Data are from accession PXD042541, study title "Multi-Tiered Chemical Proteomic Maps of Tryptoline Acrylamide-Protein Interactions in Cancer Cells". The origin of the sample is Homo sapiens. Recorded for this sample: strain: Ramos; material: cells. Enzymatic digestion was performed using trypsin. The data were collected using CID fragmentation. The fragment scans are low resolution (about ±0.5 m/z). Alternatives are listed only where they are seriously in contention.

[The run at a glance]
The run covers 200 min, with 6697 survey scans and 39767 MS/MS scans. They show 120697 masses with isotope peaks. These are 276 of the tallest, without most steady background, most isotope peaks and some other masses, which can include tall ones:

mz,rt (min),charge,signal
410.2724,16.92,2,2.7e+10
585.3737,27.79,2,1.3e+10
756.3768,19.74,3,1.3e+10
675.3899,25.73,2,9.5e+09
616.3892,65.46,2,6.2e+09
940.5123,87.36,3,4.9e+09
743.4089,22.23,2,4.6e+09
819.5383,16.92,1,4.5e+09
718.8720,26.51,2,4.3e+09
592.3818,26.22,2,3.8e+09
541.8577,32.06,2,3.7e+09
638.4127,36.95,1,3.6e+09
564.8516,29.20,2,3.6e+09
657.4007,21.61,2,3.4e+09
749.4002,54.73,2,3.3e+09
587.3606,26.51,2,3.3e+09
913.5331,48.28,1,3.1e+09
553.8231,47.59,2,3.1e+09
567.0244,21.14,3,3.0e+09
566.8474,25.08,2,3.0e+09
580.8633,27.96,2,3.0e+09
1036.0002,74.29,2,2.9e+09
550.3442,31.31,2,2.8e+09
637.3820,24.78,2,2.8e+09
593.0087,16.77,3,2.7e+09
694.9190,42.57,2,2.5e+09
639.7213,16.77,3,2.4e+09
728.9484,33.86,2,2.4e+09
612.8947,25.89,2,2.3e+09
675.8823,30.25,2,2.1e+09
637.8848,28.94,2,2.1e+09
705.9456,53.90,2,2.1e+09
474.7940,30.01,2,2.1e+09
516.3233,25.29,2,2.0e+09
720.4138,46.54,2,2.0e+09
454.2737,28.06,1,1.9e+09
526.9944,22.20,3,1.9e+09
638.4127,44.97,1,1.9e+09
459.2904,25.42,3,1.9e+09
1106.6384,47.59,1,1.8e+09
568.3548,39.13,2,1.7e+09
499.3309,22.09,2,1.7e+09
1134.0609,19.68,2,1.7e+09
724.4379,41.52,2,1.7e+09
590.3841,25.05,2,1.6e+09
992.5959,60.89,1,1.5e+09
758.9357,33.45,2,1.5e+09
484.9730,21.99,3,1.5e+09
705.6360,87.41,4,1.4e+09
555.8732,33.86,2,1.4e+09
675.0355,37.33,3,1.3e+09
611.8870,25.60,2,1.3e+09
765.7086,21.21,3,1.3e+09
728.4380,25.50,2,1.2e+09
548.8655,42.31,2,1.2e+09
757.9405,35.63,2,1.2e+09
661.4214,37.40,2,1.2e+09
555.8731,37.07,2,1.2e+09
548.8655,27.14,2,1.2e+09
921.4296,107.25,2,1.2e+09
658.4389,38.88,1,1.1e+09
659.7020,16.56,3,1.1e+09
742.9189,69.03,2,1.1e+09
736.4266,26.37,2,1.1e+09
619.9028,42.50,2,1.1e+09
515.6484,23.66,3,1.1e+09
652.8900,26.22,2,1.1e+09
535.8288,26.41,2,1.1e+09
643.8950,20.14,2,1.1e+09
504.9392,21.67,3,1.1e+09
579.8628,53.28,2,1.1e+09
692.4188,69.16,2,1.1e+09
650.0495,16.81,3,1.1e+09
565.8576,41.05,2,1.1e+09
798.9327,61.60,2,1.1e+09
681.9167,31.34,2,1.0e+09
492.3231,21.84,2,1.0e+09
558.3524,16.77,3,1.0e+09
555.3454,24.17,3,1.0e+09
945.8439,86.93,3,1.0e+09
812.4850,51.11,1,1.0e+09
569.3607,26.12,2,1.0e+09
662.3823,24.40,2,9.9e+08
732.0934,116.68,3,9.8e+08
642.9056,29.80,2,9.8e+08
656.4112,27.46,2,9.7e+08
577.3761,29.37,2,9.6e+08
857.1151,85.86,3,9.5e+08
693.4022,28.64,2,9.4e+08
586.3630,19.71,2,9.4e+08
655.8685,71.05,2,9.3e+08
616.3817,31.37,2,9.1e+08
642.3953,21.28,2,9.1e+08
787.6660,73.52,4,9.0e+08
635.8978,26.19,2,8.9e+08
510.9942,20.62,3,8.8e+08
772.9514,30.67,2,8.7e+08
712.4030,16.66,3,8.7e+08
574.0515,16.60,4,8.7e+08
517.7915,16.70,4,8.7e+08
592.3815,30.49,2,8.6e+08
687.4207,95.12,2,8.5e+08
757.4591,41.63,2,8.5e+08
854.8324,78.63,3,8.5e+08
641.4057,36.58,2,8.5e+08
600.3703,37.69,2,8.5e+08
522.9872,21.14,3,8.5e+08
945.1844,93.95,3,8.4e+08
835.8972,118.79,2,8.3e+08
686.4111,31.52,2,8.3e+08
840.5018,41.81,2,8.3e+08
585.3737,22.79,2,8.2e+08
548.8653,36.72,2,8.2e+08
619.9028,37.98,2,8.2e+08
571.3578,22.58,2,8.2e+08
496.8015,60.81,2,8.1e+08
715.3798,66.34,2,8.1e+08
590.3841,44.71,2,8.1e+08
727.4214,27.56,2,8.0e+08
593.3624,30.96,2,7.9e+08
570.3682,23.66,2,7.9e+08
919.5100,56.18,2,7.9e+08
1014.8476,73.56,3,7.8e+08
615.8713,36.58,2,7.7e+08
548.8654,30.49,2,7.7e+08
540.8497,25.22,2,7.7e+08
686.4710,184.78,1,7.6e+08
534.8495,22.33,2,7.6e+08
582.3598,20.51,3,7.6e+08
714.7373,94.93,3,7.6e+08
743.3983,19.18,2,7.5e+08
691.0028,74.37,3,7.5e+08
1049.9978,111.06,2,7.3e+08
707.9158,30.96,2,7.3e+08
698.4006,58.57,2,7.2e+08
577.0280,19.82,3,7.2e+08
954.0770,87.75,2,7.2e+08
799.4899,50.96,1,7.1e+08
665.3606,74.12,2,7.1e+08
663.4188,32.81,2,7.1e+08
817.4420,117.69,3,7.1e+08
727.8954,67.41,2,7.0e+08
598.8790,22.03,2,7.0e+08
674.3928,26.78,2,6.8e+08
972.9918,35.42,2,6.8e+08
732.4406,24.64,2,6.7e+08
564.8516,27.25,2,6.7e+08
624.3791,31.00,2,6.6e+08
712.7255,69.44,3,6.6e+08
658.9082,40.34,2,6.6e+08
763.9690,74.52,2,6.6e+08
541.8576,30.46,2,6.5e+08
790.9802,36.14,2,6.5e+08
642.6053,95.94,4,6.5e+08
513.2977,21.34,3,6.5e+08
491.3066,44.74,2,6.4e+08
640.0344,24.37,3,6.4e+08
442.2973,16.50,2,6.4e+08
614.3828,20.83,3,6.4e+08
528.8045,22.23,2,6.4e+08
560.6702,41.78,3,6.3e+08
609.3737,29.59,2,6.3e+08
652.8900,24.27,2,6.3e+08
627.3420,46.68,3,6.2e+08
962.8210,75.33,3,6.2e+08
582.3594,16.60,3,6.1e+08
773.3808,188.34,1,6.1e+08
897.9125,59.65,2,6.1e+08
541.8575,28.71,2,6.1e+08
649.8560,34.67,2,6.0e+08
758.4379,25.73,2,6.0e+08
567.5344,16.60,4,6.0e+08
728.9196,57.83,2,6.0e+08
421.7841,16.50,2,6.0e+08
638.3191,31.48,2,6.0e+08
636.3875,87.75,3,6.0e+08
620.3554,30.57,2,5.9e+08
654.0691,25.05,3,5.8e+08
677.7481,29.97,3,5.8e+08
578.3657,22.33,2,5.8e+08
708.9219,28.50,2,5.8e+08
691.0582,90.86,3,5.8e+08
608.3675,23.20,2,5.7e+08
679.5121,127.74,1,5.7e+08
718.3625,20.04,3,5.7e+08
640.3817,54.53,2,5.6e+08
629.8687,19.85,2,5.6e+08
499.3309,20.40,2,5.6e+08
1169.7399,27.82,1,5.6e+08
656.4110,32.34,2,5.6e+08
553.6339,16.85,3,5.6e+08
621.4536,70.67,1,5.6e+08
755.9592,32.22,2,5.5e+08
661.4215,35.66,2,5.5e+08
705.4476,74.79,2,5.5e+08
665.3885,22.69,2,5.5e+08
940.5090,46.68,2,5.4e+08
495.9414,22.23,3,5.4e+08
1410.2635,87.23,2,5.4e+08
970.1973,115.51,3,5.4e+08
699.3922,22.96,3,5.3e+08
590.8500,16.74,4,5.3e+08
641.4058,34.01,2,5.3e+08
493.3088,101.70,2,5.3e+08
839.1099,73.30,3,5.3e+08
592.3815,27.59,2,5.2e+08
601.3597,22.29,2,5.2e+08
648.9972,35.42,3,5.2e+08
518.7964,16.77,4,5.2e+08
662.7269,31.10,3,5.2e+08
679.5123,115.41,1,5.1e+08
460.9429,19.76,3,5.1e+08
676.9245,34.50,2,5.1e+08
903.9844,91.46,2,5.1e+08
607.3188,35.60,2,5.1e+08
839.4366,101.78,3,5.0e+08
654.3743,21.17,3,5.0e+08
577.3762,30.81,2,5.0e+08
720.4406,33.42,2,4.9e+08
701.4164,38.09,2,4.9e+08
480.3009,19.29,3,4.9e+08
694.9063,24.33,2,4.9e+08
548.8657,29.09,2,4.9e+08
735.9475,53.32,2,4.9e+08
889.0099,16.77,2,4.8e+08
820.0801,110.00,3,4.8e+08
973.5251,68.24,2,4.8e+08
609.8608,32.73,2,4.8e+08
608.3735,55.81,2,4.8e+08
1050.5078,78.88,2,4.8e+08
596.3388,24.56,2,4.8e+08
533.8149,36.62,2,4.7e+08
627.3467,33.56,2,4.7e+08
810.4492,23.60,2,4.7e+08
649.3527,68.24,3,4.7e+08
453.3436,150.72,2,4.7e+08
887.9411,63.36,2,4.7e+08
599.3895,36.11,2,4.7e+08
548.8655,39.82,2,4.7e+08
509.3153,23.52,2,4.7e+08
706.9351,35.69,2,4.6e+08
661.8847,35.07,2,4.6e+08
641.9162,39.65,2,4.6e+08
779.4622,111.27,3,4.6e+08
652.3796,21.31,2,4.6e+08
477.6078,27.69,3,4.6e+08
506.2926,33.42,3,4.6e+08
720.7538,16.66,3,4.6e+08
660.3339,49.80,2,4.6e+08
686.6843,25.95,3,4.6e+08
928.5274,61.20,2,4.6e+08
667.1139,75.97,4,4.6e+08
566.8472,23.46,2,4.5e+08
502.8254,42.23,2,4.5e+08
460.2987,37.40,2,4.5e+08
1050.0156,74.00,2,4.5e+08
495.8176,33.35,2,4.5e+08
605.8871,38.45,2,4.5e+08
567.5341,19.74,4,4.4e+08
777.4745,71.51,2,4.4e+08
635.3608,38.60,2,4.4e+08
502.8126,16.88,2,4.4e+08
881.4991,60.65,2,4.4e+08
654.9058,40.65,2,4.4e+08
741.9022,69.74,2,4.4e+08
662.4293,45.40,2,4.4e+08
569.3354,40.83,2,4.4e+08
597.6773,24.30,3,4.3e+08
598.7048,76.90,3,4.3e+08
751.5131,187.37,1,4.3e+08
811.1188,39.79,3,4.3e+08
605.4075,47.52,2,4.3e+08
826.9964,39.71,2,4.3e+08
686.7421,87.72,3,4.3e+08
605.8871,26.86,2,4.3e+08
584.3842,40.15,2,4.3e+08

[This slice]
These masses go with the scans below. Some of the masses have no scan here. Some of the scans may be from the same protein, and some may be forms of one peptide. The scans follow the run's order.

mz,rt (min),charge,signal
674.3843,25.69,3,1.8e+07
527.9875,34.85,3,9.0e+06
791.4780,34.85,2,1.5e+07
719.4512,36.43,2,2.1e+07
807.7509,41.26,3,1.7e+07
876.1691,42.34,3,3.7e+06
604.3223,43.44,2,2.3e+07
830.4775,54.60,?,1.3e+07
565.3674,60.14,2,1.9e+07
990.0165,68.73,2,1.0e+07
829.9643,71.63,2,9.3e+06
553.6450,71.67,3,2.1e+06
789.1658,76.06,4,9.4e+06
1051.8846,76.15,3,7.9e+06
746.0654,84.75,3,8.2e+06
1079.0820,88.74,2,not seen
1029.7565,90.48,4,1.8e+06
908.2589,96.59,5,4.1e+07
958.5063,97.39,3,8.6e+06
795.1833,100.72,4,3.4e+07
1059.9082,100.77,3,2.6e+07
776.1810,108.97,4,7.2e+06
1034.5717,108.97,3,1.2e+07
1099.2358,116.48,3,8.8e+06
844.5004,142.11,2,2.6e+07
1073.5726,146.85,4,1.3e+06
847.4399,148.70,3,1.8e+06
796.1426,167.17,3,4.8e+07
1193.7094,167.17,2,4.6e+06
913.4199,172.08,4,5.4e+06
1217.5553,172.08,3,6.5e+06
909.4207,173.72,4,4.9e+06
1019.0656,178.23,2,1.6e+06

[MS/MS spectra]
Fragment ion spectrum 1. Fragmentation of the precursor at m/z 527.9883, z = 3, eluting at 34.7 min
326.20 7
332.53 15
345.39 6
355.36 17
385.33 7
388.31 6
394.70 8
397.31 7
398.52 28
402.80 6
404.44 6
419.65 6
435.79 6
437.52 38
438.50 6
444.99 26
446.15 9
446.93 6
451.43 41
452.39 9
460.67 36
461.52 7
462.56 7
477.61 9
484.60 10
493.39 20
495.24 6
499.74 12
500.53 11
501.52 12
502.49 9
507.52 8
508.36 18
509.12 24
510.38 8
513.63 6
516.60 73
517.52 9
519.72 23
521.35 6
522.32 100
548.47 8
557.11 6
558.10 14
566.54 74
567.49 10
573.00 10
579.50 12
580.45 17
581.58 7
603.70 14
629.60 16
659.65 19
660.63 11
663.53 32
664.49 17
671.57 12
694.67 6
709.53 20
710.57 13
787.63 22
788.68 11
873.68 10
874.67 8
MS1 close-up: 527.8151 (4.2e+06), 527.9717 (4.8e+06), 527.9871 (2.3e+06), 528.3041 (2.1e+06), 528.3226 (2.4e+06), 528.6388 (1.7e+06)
Best hit: (tmtpro)-QLLQTQDK(tmtpro)
Confidence: probable, 95%
Source protein: PR domain zinc finger protein 2 (PRDM2, Q13029)
Peak labels: y4++ = 398.52, b5++ = 444.99, y1 = 451.43, y1 13C = 452.39, b6++ = 509.12, precursor-H2O+++ = 522.32, y2-H2O = 548.47, y2 or b7++ = 566.54, b3 = 659.65, b3 13C = 660.63, y3 = 694.67, b4 = 787.63, b4 13C = 788.68

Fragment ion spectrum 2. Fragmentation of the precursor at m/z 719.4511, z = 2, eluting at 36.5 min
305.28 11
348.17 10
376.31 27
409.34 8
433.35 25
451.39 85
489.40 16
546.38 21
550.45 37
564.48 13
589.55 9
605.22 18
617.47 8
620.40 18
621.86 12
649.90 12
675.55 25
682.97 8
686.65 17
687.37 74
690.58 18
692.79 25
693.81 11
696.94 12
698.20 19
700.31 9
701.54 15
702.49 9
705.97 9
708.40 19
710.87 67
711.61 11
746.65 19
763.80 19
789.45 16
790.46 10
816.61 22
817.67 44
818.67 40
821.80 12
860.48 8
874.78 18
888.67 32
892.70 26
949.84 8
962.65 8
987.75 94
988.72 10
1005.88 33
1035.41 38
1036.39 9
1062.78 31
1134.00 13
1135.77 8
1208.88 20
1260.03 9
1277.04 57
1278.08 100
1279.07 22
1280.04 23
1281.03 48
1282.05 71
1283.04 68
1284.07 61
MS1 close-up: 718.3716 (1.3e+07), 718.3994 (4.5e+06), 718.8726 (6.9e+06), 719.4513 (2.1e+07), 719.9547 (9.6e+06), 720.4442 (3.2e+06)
Best hit: (tmtpro)-QIENVVK(tmtpro)
Confidence: uncertain, 55%
Competing matches: (tmtpro)-QLAEQIK(tmtpro) [uncertain, 40%]
More than one sequence is compatible with the scan.
Source protein: ATP synthase subunit C lysine N-methyltransferase (ATPSCKMT, Q6P4H8), if the peptide is right
Peak labels (top candidate): b1 = 433.35, y1 = 451.39, b2 = 546.38, y2 = 550.45, b3 = 675.55, precursor-H2O++ = 710.87, y4-NH3 = 746.65, b4 = 789.45, b4 13C = 790.46, b5 = 888.67, y5 = 892.70, b6 = 987.75, y6 = 1005.88

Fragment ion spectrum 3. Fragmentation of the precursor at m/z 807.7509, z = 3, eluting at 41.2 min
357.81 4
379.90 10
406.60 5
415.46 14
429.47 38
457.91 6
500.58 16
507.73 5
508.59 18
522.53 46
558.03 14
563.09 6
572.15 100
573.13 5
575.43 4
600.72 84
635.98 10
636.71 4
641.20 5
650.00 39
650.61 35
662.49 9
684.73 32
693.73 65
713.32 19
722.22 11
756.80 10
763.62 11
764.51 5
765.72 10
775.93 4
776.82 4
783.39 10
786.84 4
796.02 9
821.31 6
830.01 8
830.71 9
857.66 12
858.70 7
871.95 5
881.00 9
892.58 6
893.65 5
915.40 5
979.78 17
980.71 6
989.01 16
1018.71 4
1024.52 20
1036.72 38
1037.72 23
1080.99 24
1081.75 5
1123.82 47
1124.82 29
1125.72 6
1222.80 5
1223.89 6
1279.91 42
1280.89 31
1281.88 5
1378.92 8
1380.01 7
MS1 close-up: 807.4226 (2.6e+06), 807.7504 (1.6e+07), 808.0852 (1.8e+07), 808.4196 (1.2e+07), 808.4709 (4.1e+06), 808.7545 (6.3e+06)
Best hit: (tmtpro)-GTHTGVWVGVSGSETSEALSR
Confidence: secure, 99%
Source protein: Fatty acid synthase (FASN, P49327)
Peak labels: b5++ = 379.90, b6++ or y4-NH3 = 429.47, b7++ = 522.53, b8++ = 572.15, y5 = 575.43, b9++ or b3 = 600.72, b10++ = 650.00, y6 = 662.49, b11-H2O++ = 684.73, b11++ = 693.73, b12-H2O++ = 713.32, b12++ = 722.22, b13-H2O++ = 756.80, y7 = 763.62, y7 13C = 764.51, b13++ = 765.72, b14-H2O++ = 821.31, b6 = 857.66, b6 13C = 858.70, y8 = 892.58, b16-H2O++ = 915.40, y9 or b17-H2O++ = 979.78, y10-H2O = 1018.71, y10 = 1036.72, y10 13C = 1037.72, b19++ = 1080.99, y11 = 1123.82, y12 = 1222.80, y13 = 1279.91, y13 13C = 1280.89, y14 = 1378.92, y14 13C = 1380.01

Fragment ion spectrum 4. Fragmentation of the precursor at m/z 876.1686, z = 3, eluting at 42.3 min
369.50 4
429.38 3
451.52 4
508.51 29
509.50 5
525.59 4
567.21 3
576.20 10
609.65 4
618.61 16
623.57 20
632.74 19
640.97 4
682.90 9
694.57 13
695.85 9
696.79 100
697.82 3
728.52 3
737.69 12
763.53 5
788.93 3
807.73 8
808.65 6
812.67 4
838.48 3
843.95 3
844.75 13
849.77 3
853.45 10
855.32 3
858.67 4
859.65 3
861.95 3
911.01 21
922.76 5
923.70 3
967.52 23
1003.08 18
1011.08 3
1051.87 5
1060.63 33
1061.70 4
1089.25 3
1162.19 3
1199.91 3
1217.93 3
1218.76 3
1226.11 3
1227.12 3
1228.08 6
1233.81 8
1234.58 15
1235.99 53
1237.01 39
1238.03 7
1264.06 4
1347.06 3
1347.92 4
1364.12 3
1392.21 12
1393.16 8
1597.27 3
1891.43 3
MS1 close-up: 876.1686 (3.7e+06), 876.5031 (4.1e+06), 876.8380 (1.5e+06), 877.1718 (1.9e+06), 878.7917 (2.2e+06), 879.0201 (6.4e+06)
Best hit: (tmtpro)-K(tmtpro)PSQTLQPSEDLADGK(tmtpro)
Confidence: secure, 99%
Source protein: PR domain zinc finger protein 2 (PRDM2, Q13029)
Peak labels: b1++ = 369.50, y1 = 451.52, y2 = 508.51, y2 13C = 509.50, b4++ = 525.59, b5++ = 576.20, y9-H2O++ = 609.65, y9++ = 618.61, y3 = 623.57, b6++ = 632.74, y4 = 694.57, b7++ = 696.79, b1 = 737.69, b9++ = 788.93, y5 = 807.73, b10++ or y13++ = 853.45, y6 = 922.76, y6 13C = 923.70, b12++ = 967.52, y9-NH3 = 1218.76, a6 or y9 = 1235.99, b6 = 1264.06, b7 = 1392.21, b7 13C = 1393.16

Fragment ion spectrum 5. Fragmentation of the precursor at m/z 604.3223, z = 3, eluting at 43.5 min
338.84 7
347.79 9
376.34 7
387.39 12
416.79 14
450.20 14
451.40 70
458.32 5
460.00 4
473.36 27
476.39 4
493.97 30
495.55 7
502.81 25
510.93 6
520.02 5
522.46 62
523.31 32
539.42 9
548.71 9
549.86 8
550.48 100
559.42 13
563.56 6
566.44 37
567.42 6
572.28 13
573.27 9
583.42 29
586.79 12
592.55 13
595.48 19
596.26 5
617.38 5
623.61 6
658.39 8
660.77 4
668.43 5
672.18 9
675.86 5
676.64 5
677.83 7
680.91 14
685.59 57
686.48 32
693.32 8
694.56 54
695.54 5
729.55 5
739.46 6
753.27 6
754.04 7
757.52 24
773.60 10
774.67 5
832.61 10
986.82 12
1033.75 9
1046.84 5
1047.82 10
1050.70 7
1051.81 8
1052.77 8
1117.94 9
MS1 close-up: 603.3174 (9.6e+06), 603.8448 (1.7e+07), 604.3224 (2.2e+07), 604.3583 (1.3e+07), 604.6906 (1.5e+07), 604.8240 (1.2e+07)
Best hit: not identified

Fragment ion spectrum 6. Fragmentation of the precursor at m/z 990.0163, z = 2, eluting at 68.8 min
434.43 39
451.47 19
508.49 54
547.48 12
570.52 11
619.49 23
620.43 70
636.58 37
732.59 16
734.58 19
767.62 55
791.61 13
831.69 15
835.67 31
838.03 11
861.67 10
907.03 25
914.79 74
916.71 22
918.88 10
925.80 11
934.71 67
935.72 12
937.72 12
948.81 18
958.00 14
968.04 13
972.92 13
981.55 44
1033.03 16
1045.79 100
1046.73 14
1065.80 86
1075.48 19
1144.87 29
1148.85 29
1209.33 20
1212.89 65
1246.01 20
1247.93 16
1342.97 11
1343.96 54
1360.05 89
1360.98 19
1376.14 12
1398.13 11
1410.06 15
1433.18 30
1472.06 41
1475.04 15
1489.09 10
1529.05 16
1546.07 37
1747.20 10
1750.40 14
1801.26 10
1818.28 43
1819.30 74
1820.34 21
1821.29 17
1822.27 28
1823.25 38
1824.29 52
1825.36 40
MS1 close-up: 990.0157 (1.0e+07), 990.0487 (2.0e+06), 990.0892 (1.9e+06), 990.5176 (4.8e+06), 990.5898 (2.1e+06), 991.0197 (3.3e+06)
Best hit: (tmtpro)-EADNTVMFMQGK(tmtpro)
Confidence: secure, 99%
Source protein: Inhibitor of nuclear factor kappa-B kinase subunit alpha (CHUK, O15111)
Peak labels: b1 = 434.43, y1 = 451.47, y2 = 508.49, b3 = 620.43, y3 = 636.58, b4 = 734.58, y4 = 767.62, b5 = 835.67, y5 = 914.79, b6-H2O = 916.71, b6 = 934.71, b6 13C = 935.72, y6 = 1045.79, y6 13C = 1046.73, b7 = 1065.80, y7 = 1144.87, b8 = 1212.89, y8 = 1246.01, y9-NH3 = 1342.97, b9 = 1343.96, y9 = 1360.05, y9 13C = 1360.98, b10 = 1472.06, y10 = 1475.04, b11 or y11-NH3 = 1529.05, y11 = 1546.07

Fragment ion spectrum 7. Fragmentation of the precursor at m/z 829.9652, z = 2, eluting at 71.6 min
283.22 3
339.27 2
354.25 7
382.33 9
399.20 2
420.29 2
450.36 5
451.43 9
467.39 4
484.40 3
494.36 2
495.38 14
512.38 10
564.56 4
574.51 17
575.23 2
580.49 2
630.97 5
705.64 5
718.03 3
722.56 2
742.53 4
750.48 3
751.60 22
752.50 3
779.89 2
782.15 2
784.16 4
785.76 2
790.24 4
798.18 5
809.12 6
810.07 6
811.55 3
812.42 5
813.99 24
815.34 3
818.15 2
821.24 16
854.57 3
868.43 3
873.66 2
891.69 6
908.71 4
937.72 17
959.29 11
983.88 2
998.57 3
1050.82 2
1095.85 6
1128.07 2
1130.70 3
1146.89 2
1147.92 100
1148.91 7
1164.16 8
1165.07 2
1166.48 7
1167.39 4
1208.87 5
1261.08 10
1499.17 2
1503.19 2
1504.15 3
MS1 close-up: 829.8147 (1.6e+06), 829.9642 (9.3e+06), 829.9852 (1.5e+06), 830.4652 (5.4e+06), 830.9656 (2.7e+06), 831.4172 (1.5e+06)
Best hit: QGNVLPLWGNEK(tmtpro)
Confidence: secure, 99%
Source protein: Pre-mRNA-splicing factor 38B (PRPF38B, Q5VTL8)
Peak labels: b3-NH3 = 283.22, b4-NH3 = 382.33, b4 = 399.20, y1 = 451.43, a5 = 484.40, b5-H2O = 494.36, b5-NH3 = 495.38, b5 = 512.38, y7++ = 574.51, y2 = 580.49, b7-NH3 = 705.64, b7 = 722.56, y4 = 751.60, y4 13C = 752.50, precursor-H2O++ = 821.24, b8-NH3 = 891.69, b8 = 908.71, y5 = 937.72, y6 = 1050.82, y7-NH3 = 1130.70, y7 = 1147.92, y7 13C = 1148.91, b11 = 1208.87, y8 = 1261.08

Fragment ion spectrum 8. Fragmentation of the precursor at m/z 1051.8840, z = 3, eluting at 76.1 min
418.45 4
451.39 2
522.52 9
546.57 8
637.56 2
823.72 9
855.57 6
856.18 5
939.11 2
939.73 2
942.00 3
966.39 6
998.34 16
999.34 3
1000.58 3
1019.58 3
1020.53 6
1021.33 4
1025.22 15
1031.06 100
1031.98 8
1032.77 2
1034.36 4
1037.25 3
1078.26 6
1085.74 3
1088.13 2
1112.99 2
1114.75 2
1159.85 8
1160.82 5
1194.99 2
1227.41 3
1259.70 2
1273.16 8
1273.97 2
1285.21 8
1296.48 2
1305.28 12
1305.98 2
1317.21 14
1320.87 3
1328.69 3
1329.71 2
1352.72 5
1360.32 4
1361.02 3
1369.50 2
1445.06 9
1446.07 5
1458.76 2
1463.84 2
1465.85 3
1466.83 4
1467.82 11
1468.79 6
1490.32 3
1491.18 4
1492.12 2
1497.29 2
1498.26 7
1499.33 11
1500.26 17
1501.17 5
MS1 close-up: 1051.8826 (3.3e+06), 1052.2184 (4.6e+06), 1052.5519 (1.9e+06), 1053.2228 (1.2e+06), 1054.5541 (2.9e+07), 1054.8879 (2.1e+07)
Best hit: (tmtpro)-LQPTWNDLGDK(tmtpro)YNSM(ox)EDAK(tmtpro)
Confidence: secure, 99%
Source protein: Thioredoxin domain-containing protein 5 (TXNDC5, Q8NBS9)
Peak labels: b1 = 418.45, y1 = 451.39, y2 = 522.52, b2 = 546.57, y3 = 637.56, y9++ = 855.57, y12++ = 998.34, y6 = 1000.58, y7 = 1114.75, b7 = 1159.85, b7 13C = 1160.82, b10 = 1445.06, b10 13C = 1446.07

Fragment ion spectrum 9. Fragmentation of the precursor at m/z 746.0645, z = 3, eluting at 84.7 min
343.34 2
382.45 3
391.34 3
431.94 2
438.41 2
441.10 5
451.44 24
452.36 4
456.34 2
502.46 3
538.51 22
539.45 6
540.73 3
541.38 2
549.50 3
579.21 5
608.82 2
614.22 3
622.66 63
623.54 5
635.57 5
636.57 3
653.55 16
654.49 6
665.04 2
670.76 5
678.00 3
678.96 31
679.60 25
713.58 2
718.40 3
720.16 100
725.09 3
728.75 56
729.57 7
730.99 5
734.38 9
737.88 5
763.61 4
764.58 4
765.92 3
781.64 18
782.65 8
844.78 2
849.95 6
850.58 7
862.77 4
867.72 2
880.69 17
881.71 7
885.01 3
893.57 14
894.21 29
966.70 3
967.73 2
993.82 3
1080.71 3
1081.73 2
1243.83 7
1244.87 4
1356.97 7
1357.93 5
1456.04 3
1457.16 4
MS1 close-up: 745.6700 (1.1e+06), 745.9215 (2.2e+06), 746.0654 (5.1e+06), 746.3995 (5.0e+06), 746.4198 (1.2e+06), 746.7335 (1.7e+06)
Best hit: (tmtpro)-SLSDC(cam)VNYIVQDSK(tmtpro)
Confidence: secure, 99%
Source protein: Inhibitor of nuclear factor kappa-B kinase subunit alpha (CHUK, O15111)
Peak labels: y4++ = 391.34, y1 = 451.44, y1 13C = 452.36, y2 = 538.51, y2 13C = 539.45, y7++ = 579.21, b8++ = 622.66, y3-H2O = 635.57, y3 = 653.55, y3 13C = 654.49, b9++ = 678.96, b10++ = 728.75, y4-H2O = 763.61, y4 = 781.64, y4 13C = 782.65, b5 = 867.72, y5 = 880.69, y5 13C = 881.71, b13++ = 893.57, b6 = 966.70, b6 13C = 967.73, y6 = 993.82, b7 = 1080.71, b7 13C = 1081.73, b8 = 1243.83, b8 13C = 1244.87, b9 = 1356.97, b9 13C = 1357.93, b10 = 1456.04, b10 13C = 1457.16

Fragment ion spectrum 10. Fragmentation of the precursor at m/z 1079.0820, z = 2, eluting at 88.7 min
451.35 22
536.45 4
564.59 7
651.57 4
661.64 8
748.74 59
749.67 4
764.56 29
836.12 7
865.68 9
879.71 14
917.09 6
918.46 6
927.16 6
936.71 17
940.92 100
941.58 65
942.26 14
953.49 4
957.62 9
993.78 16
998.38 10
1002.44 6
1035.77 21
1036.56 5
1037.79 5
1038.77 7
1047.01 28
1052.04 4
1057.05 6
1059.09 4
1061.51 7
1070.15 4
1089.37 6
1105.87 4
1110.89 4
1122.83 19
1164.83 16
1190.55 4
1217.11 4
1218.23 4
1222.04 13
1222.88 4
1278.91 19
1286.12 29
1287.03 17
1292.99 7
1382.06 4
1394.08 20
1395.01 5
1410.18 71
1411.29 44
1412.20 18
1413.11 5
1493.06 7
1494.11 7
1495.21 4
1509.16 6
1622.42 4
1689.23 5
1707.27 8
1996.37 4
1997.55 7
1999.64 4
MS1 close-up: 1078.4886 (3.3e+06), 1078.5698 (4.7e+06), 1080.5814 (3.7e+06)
Best hit: (tmtpro)-AC(cam)LDTAVENMPSLK(tmtpro)
Confidence: secure, 99%
Source protein: Fatty acid synthase (FASN, P49327)
Peak labels: y1 = 451.35, b2 = 536.45, y2 = 564.59, y3 = 651.57, y4 = 748.74, y4 13C = 749.67, b4 = 764.56, b5 = 865.68, y5 = 879.71, b6 = 936.71, y6 = 993.78, b7 = 1035.77, y7-NH3 = 1105.87, y7 = 1122.83, b8 = 1164.83, y8 = 1222.04, y8 13C = 1222.88, b9 = 1278.91, y9 = 1292.99, y10 = 1394.08, y10 13C = 1395.01, y11 = 1509.16

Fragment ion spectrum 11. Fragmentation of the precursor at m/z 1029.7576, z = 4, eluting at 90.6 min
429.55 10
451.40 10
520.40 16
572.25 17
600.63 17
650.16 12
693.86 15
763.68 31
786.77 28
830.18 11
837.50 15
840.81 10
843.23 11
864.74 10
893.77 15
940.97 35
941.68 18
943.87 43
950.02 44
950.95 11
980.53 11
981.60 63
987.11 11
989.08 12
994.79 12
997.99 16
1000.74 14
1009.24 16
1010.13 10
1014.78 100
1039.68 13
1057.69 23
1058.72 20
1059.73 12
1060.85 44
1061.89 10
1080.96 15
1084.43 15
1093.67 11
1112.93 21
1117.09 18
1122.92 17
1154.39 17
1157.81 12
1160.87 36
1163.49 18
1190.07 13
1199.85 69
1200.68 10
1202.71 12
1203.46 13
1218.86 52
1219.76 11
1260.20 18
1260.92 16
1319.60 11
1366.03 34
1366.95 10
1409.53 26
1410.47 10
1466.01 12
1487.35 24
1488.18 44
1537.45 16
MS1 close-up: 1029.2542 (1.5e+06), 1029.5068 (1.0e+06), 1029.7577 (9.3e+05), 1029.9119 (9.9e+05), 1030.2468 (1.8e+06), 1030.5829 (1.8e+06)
Best hit: (tmtpro)-GTHTGVWVGVSGSETSEALSRDPETLVGYSMVGC(cam)QR at M+2
Confidence: favoured, 70%
Source protein: Fatty acid synthase (FASN, P49327), if the peptide is right
Peak labels: b6++ = 429.55, y4 = 520.40, b8++ = 572.25, b3 or b9++ = 600.63, b10++ = 650.16, b11++ = 693.86, b14++ = 830.18, y7 = 837.50, y8 = 1000.74, y9 = 1057.69, y9 13C = 1058.72, b19++ = 1080.96, b29+++ = 1093.67, b9 = 1199.85, b9 13C = 1200.68

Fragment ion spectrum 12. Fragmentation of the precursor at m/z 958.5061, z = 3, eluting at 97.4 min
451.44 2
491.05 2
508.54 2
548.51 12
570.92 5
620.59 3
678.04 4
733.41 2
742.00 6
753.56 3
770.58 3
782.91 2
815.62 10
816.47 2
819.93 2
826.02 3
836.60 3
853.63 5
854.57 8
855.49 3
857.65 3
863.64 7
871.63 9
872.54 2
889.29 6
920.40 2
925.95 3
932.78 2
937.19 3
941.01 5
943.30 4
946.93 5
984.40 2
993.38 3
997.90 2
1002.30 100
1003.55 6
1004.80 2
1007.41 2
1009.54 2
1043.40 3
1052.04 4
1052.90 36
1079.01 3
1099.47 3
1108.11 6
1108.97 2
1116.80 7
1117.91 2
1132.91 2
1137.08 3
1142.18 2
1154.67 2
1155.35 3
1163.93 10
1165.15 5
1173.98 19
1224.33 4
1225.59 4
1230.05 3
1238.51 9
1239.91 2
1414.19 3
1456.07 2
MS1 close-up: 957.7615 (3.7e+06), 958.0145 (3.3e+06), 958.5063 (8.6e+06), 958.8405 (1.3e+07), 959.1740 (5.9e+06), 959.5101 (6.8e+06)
Best hit: DGLLENQTPEFFQDVC(cam)K(tmtpro)PK(tmtpro)
Confidence: secure, 99%
Source protein: Fatty acid synthase (FASN, P49327)
Peak labels: y1 = 451.44, y2 = 548.51, y8++ = 815.62, b8-NH3 = 854.57, b8-NH3 13C = 855.49, b8 = 871.63, b8 13C = 872.54, y9++ = 889.29, y11++ = 1002.30, y12++ = 1052.90, y13++ = 1116.80, b17++ = 1163.93, y14++ = 1173.98, y15++ = 1238.51, y5 = 1239.91

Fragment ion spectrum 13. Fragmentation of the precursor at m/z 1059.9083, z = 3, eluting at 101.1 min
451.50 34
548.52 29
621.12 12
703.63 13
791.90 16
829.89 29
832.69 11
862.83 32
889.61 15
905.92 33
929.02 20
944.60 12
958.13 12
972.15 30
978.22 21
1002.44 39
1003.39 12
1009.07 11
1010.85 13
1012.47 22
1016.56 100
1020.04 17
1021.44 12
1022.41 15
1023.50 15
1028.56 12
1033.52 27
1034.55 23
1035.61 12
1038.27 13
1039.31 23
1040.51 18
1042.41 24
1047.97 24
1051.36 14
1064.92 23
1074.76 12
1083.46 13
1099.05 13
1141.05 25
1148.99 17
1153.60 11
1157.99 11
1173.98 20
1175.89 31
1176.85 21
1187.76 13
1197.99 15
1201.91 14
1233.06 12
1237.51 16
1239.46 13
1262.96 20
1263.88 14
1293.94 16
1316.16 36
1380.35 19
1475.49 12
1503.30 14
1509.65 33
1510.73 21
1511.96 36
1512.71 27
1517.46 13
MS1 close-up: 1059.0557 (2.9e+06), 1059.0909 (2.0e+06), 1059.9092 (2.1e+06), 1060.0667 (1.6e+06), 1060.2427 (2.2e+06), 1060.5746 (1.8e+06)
Compared with scan 12, the neutral mass is about 304.21 Da heavier. The peaks in common include scan 12's y1, y2, y11++ and y14++. Moved by the same mass, divided by the ion's charge: that scan's b8 to 1175.89, b17++ to 1316.16.
Best hit: (tmtpro)-DGLLENQTPEFFQDVC(cam)K(tmtpro)PK(tmtpro)
Confidence: probable, 90%
Source protein: Fatty acid synthase (FASN, P49327)
Peak labels: y1 = 451.50, y2 = 548.52, b4 = 703.63, b5 = 832.69, y11++ = 1002.44, b15-H2O++ = 1010.85, b7 = 1074.76, y4 = 1141.05, y14++ = 1173.98, b8 = 1175.89, b8 13C = 1176.85, b17++ = 1316.16

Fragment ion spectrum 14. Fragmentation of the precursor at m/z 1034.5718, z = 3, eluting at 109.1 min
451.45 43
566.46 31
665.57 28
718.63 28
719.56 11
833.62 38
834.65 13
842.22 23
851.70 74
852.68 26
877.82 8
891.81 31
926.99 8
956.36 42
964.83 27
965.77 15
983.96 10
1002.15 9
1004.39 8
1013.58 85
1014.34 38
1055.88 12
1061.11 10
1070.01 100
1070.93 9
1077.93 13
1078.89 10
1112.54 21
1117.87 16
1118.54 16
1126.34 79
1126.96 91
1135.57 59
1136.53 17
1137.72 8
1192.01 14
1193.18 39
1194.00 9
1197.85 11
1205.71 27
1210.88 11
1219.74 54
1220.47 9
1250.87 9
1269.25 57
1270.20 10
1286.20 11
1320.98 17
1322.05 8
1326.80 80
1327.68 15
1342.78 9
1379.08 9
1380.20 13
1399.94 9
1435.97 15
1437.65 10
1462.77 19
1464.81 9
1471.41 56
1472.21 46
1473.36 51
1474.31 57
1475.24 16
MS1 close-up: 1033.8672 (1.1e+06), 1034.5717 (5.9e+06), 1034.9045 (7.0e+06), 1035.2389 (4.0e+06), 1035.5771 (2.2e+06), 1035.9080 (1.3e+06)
Best hit: (tmtpro)-NLADDSSENK(tmtpro)VENLLWVDK(tmtpro)
Confidence: secure, 99%
Source protein: Replication factor C subunit 1 (RFC1, P35251)
Peak labels: y1 = 451.45, y2 = 566.46, y3 = 665.57, b4 = 718.63, b4 13C = 719.56, b5 = 833.62, b10++ = 842.22, y4 = 851.70, y4 13C = 852.68, b11++ = 891.81, y10++ = 926.99, b12++ = 956.36, y5 = 964.83, y5 13C = 965.77, y11++ = 983.96, b13-H2O++ = 1004.39, b14++ = 1070.01, y6 = 1077.93, y6 13C = 1078.89, b15++ = 1126.34, y14++ = 1135.57, y7 = 1192.01, y8 = 1320.98, y8 13C = 1322.05

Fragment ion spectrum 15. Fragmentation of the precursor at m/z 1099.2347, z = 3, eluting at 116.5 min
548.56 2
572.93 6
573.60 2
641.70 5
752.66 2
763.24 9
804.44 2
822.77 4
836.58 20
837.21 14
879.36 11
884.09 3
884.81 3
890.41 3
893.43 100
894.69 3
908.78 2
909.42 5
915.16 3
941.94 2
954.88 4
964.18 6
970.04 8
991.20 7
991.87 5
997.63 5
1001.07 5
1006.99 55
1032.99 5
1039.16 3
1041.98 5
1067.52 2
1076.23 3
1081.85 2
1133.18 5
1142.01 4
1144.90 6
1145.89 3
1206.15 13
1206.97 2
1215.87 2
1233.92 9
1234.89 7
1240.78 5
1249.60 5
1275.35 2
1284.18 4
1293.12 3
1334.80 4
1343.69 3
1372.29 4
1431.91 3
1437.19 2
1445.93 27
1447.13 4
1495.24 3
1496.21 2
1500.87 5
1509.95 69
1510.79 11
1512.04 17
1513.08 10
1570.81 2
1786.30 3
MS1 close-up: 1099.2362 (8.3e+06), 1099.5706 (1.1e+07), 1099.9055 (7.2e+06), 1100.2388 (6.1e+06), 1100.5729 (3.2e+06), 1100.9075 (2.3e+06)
Best hit: (tmtpro)-RVVQELDHGGEFIPVTSLQSSTGFQPY
Confidence: secure, 99%
Source protein: Gasdermin-D (GSDMD, P57764)
Peak labels: b7++ = 572.93, b11++ = 763.24, b12++ = 836.58, b13++ = 893.43, b15++ = 991.20, b25+++ = 1006.99, b19++ = 1206.15, y14 = 1512.04, y14 13C = 1513.08

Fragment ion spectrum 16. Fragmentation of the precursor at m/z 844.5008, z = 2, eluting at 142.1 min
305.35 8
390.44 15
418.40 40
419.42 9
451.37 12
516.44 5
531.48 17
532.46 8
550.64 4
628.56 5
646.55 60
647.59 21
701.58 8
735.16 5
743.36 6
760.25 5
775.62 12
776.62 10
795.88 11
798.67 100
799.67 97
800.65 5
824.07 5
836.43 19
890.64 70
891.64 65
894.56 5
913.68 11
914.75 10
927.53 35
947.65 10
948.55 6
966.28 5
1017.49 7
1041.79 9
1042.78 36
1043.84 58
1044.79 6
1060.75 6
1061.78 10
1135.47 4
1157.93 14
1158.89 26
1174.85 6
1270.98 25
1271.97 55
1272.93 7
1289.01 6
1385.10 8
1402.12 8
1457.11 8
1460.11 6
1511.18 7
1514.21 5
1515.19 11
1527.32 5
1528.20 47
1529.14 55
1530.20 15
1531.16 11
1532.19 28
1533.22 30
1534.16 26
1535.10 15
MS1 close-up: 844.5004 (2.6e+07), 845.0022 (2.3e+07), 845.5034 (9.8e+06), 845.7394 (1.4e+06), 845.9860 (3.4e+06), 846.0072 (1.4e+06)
Best hit: (tmtpro)-IIDEDGLLNLIR
Confidence: secure, 99%
Source protein: Replication factor C subunit 1 (RFC1, P35251)
Peak labels: a1 = 390.44, b1 = 418.40, b1 13C = 419.42, b2 = 531.48, b2 13C = 532.46, b3 = 646.55, b3 13C = 647.59, b4 = 775.62, y7 = 798.67, b5 = 890.64, y8 = 913.68, b6 = 947.65, b6 13C = 948.55, y9 = 1042.78, b7 = 1060.75, y10 = 1157.93, y11 = 1270.98, b11 = 1514.21

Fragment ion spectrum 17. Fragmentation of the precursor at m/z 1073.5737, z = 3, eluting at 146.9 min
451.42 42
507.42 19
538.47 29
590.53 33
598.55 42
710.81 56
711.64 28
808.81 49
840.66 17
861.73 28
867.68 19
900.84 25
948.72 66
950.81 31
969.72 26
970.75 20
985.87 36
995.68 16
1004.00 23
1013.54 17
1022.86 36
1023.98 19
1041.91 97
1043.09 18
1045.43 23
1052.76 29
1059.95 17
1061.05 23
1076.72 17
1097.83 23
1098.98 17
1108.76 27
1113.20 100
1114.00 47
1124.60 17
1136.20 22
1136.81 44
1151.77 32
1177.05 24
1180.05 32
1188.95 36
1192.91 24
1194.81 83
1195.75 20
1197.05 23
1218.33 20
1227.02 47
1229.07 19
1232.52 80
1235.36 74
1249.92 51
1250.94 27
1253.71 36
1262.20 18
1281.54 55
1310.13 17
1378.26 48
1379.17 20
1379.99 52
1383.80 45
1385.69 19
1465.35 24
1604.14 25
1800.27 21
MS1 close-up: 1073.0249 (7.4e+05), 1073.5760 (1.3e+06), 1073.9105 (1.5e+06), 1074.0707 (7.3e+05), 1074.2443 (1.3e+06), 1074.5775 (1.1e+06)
Best hit: (tmtpro)-AMPSGLSPGALDSDPVGLGDPLSEISK(tmtpro)
Confidence: probable, 90%
Source protein: Puratrophin-1 (PLEKHG4, Q58EX7)
Peak labels: y1 = 451.42, b2 = 507.42, y2 = 538.47, y11++ = 710.81, y13++ = 808.81, b6 = 861.73, y5 = 867.68, b16++ or y15-H2O++ = 900.84, b7 = 948.72, b18++ = 985.87, y20++ = 1136.20, b22++ = 1177.05, y21++ = 1180.05, y8 = 1192.91, y9 = 1249.92, y9 13C = 1250.94, b12-H2O = 1383.80, b14 = 1604.14

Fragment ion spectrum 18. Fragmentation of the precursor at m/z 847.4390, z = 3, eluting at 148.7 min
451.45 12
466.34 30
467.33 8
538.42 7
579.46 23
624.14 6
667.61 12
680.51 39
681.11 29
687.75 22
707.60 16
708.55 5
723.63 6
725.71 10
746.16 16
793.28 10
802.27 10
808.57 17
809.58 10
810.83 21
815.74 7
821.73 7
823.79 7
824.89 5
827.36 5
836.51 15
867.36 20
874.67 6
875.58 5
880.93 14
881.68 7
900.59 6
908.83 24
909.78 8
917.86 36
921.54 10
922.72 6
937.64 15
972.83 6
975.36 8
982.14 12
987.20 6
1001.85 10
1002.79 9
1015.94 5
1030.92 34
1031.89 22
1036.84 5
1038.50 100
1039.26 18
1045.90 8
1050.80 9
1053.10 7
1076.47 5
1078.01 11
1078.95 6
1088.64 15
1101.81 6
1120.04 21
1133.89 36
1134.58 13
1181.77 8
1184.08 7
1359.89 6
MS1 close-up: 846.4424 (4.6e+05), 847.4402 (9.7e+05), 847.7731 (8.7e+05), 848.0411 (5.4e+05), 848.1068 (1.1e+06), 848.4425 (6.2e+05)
Best hit: (tmtpro)-QAQELEENLMELTQIYQR
Confidence: probable, 90%
Source protein: Apolipoprotein L3 (APOL3, O95236)
Peak labels: y3 = 466.34, y3 13C = 467.33, y4 = 579.46, b9++ = 680.51, y5 = 707.60, y5 13C = 708.55, b10++ = 746.16, y6 = 808.57, y6 13C = 809.58, b11++ = 810.83, b12++ = 867.36, b5 = 874.67, y14-H2O++ = 881.68, b13-H2O++ = 908.83, b13++ = 917.86, y7 = 921.54, y7 13C = 922.72, b14-H2O++ = 972.83, b15++ = 1038.50, y8 = 1050.80, b16++ = 1120.04, y9 = 1181.77, b9 = 1359.89

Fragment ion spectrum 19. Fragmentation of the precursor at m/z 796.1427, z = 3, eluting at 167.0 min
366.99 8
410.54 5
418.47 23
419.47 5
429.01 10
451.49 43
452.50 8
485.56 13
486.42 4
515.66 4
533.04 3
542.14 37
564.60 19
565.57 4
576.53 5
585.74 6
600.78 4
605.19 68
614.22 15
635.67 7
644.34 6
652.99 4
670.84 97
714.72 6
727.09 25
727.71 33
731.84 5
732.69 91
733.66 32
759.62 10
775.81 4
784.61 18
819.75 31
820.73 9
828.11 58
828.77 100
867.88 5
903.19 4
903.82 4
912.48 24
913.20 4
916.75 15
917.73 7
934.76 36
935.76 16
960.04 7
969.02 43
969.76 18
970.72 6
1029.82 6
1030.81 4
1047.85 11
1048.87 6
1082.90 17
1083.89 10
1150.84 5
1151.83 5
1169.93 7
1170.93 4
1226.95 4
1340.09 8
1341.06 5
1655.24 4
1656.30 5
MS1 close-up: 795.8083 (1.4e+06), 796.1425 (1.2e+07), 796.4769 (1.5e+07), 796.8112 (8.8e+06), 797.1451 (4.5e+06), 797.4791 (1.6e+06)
Best hit: (tmtpro)-LPEDPLLSGLLDSPALK(tmtpro)
Confidence: secure, 99%
Source protein: Fatty acid synthase (FASN, P49327)
Peak labels: y4++ = 366.99, y5++ = 410.54, b1 = 418.47, b1 13C = 419.47, b5++ = 429.01, y1 = 451.49, y1 13C = 452.50, b6++ = 485.56, b2 = 515.66, b7++ = 542.14, y2 = 564.60, y2 13C = 565.57, b8-H2O++ = 576.53, b8++ = 585.74, b9-H2O++ = 605.19, b9++ = 614.22, y3 = 635.67, y10++ = 652.99, b10++ = 670.84, y4-H2O = 714.72, b11++ = 727.09, y4 = 732.69, y4 13C = 733.66, b4 = 759.62, b12-H2O++ = 775.81, b12++ = 784.61, y5 = 819.75, y5 13C = 820.73, b13++ = 828.11, b15-H2O++ = 903.19, b15++ = 912.48, y6-H2O = 916.75, y6 = 934.76, y6 13C = 935.76, b16++ = 969.02, b6 = 969.76, b6 13C = 970.72, y7-H2O = 1029.82, y7 = 1047.85, y7 13C = 1048.87, b7 = 1082.90, b7 13C = 1083.89, b8 = 1169.93, b8 13C = 1170.93, b9 = 1226.95, b10 = 1340.09, b10 13C = 1341.06, b13 = 1655.24, b13 13C = 1656.30

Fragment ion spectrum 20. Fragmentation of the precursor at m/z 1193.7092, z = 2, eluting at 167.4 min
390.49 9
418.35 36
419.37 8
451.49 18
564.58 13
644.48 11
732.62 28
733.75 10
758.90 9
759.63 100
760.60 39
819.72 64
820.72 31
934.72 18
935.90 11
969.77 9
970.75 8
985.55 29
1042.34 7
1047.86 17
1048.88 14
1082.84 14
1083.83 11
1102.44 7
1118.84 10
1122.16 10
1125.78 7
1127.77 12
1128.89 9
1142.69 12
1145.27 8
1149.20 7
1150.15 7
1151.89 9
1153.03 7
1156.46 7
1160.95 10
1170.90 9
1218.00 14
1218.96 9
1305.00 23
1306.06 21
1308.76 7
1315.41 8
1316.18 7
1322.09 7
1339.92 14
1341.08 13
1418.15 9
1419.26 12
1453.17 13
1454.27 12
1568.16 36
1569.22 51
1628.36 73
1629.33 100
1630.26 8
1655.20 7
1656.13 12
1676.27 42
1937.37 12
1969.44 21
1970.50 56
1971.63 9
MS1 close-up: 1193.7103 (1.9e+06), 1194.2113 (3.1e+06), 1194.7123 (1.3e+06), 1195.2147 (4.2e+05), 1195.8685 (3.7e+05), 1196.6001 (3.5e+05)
Same neutral mass as scan 19, in a different charge state and at about the same time. The peaks in common include that scan's b10, b13, y1, y2, y4, y5, y6 and y7.
Best hit: (tmtpro)-LPEDPLLSGLLDSPALK(tmtpro)
Confidence: secure, 99%
Source protein: Fatty acid synthase (FASN, P49327)
Peak labels: a1 = 390.49, b1 = 418.35, b1 13C = 419.37, y1 = 451.49, y2 = 564.58, b3 = 644.48, y4 = 732.62, y4 13C = 733.75, b4 = 759.63, b4 13C = 760.60, y5 = 819.72, y5 13C = 820.72, y6 = 934.72, y6 13C = 935.90, b6 = 969.77, y16++ = 985.55, y7 = 1047.86, y7 13C = 1048.88, b7 = 1082.84, b7 13C = 1083.83, b8-H2O = 1151.89, b8-H2O 13C = 1153.03, y8 = 1160.95, y9 = 1218.00, y9 13C = 1218.96, y10 = 1305.00, y10 13C = 1306.06, b10-H2O = 1322.09, b10 = 1339.92, b10 13C = 1341.08, y11 = 1418.15, b11 = 1453.17, b11 13C = 1454.27, b12 = 1568.16, y13 = 1628.36, b13 = 1655.20, y16 = 1969.44

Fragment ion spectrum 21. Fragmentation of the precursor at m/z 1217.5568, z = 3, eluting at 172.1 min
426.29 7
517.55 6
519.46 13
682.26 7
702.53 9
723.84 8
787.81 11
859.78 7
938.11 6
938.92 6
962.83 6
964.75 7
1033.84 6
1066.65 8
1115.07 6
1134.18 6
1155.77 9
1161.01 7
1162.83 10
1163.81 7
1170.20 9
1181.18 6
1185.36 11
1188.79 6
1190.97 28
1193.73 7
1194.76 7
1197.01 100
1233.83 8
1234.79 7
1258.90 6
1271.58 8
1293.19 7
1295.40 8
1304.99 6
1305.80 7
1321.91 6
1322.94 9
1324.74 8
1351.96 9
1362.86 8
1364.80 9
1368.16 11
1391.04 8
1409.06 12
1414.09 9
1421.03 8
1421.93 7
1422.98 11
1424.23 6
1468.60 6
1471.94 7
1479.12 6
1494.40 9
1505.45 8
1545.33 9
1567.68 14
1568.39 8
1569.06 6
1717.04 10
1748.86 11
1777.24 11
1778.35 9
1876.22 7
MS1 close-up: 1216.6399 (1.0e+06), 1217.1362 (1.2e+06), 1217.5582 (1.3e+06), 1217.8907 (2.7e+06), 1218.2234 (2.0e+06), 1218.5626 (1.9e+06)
Best hit: (tmtpro)-LTPGC(cam)EAEAETEAIC(cam)FFVQQFTDM(ox)EHNR
Confidence: probable, 90%
Source protein: Fatty acid synthase (FASN, P49327)
Peak labels: y3 = 426.29, b2 = 519.46, y5 = 702.53, y14++ = 938.11, b6 = 962.83, b8 = 1162.83, b8 13C = 1163.81, y9 = 1193.73, b9 = 1233.83, b9 13C = 1234.79, y10 = 1321.91, b10 = 1362.86, b22-H2O++ = 1409.06, y12 = 1567.68, b14 = 1777.24, b14 13C = 1778.35

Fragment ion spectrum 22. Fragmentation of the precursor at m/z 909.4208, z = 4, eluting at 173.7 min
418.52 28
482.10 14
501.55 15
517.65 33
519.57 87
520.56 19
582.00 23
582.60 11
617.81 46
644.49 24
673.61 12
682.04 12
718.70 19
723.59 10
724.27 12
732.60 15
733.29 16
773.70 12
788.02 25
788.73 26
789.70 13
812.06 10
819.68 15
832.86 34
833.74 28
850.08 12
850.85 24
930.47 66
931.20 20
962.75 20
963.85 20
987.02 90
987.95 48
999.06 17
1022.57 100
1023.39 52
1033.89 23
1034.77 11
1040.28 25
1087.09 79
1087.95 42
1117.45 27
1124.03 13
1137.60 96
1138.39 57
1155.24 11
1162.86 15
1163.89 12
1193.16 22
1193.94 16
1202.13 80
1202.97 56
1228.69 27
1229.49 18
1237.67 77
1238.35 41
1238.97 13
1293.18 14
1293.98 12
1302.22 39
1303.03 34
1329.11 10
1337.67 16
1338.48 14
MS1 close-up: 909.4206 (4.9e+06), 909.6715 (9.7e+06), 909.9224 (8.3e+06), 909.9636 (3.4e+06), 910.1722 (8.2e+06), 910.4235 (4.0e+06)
Relative to scan 21, this peptide measures about 15.99 Da lighter. Recurring here: scan 21's b2, b6 and b8.
Best hit: (tmtpro)-LTPGC(cam)EAEAETEAIC(cam)FFVQQFTDMEHNR
Confidence: probable, 90%
Source protein: Fatty acid synthase (FASN, P49327)
Peak labels: b1 = 418.52, b2-H2O = 501.55, b2 = 519.57, b2 13C = 520.56, b4 = 673.61, y16+++ or b10++ = 682.04, y13++ = 850.08, b6 = 962.75, b8 = 1162.86, b8 13C = 1163.89

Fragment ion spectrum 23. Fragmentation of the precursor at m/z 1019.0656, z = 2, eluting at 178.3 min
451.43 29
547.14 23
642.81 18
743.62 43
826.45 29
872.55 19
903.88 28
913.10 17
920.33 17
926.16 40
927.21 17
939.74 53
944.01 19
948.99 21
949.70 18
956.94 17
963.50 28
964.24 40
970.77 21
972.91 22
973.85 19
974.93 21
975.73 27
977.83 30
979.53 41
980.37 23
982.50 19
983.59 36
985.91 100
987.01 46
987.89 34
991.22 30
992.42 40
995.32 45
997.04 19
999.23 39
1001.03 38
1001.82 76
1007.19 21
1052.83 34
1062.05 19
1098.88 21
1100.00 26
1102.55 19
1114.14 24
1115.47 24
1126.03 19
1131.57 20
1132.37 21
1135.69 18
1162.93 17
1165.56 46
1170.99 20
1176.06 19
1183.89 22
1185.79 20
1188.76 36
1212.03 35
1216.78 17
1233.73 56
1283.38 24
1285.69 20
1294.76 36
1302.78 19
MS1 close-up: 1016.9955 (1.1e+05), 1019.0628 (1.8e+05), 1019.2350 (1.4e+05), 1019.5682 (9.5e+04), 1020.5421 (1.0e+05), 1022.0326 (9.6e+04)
Best hit: (tmtpro)-ELC(triox)QLLLEGLEGVLR
Confidence: uncertain, 40%
Source protein: Gasdermin-D (GSDMD, P57764), if the peptide is right
Peak labels: y7 = 743.62, b4 = 826.45, y8 = 872.55, b5 = 939.74, y9 = 985.91, y9 13C = 987.01, b6 = 1052.83, y10 = 1098.88, y11 = 1212.03, b8 = 1294.76

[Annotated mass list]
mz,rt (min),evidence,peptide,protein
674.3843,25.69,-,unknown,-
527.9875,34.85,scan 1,(tmtpro)-QLLQTQDK(tmtpro),PRDM2
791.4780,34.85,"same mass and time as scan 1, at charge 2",(tmtpro)-QLLQTQDK(tmtpro),PRDM2
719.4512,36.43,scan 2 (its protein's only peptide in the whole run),(tmtpro)-QIENVVK(tmtpro) (uncertain),"ATPSCKMT, if the peptide is right (rests on one peptide)"
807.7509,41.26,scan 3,(tmtpro)-GTHTGVWVGVSGSETSEALSR,FASN
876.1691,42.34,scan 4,(tmtpro)-K(tmtpro)PSQTLQPSEDLADGK(tmtpro),PRDM2
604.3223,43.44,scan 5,unknown,-
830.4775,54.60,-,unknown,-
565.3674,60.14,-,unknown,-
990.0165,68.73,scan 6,(tmtpro)-EADNTVMFMQGK(tmtpro),CHUK
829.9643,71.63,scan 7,QGNVLPLWGNEK(tmtpro),PRPF38B
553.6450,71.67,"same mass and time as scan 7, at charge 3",QGNVLPLWGNEK(tmtpro),PRPF38B
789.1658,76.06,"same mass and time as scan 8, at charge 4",(tmtpro)-LQPTWNDLGDK(tmtpro)YNSM(ox)EDAK(tmtpro),TXNDC5
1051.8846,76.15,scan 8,(tmtpro)-LQPTWNDLGDK(tmtpro)YNSM(ox)EDAK(tmtpro),TXNDC5
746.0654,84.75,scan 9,(tmtpro)-SLSDC(cam)VNYIVQDSK(tmtpro),CHUK
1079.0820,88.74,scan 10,(tmtpro)-AC(cam)LDTAVENMPSLK(tmtpro),FASN
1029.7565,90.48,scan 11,(tmtpro)-GTHTGVWVGVSGSETSEALSRDPETLVGYSMVGC(cam)QR at M+2 (uncertain),"FASN, if the peptide is right"
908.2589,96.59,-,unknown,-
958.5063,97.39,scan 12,DGLLENQTPEFFQDVC(cam)K(tmtpro)PK(tmtpro),FASN
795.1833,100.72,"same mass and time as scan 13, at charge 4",(tmtpro)-DGLLENQTPEFFQDVC(cam)K(tmtpro)PK(tmtpro),FASN
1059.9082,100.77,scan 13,(tmtpro)-DGLLENQTPEFFQDVC(cam)K(tmtpro)PK(tmtpro),FASN
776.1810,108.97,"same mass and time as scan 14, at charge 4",(tmtpro)-NLADDSSENK(tmtpro)VENLLWVDK(tmtpro),RFC1
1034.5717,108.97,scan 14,(tmtpro)-NLADDSSENK(tmtpro)VENLLWVDK(tmtpro),RFC1
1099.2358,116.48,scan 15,(tmtpro)-RVVQELDHGGEFIPVTSLQSSTGFQPY,GSDMD
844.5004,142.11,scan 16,(tmtpro)-IIDEDGLLNLIR,RFC1
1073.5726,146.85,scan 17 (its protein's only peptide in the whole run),(tmtpro)-AMPSGLSPGALDSDPVGLGDPLSEISK(tmtpro),PLEKHG4 (rests on one peptide)
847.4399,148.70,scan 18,(tmtpro)-QAQELEENLMELTQIYQR,APOL3
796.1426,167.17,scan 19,(tmtpro)-LPEDPLLSGLLDSPALK(tmtpro),FASN
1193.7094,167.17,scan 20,(tmtpro)-LPEDPLLSGLLDSPALK(tmtpro),FASN
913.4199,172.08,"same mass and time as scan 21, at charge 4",(tmtpro)-LTPGC(cam)EAEAETEAIC(cam)FFVQQFTDM(ox)EHNR,FASN
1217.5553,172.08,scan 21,(tmtpro)-LTPGC(cam)EAEAETEAIC(cam)FFVQQFTDM(ox)EHNR,FASN
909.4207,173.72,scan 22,(tmtpro)-LTPGC(cam)EAEAETEAIC(cam)FFVQQFTDMEHNR,FASN
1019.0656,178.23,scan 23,(tmtpro)-ELC(triox)QLLLEGLEGVLR (only a guess),"GSDMD, if the peptide is right"

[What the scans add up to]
- Scans 1 and 4: 2 peptides of PR domain zinc finger protein 2 (PRDM2, Q13029). These scans cover residues 419-434 and 693-700 of its 1718 residues.
- Scans 3, 10, 12, 13, 19, 20, 21 and 22: 5 peptides of Fatty acid synthase (FASN, P49327). These scans cover residues 102-122, 1209-1239, 1977-1995 and 2355-2382 of its 2511 residues. Scan 11 may belong here too.
- Scans 6 and 9: 2 peptides of Inhibitor of nuclear factor kappa-B kinase subunit alpha (CHUK, O15111). These scans cover residues 402-415 and 634-645 of its 745 residues.
- Scans 14 and 16: 2 peptides of Replication factor C subunit 1 (RFC1, P35251). These scans cover residues 469-480 and 571-589 of its 1148 residues.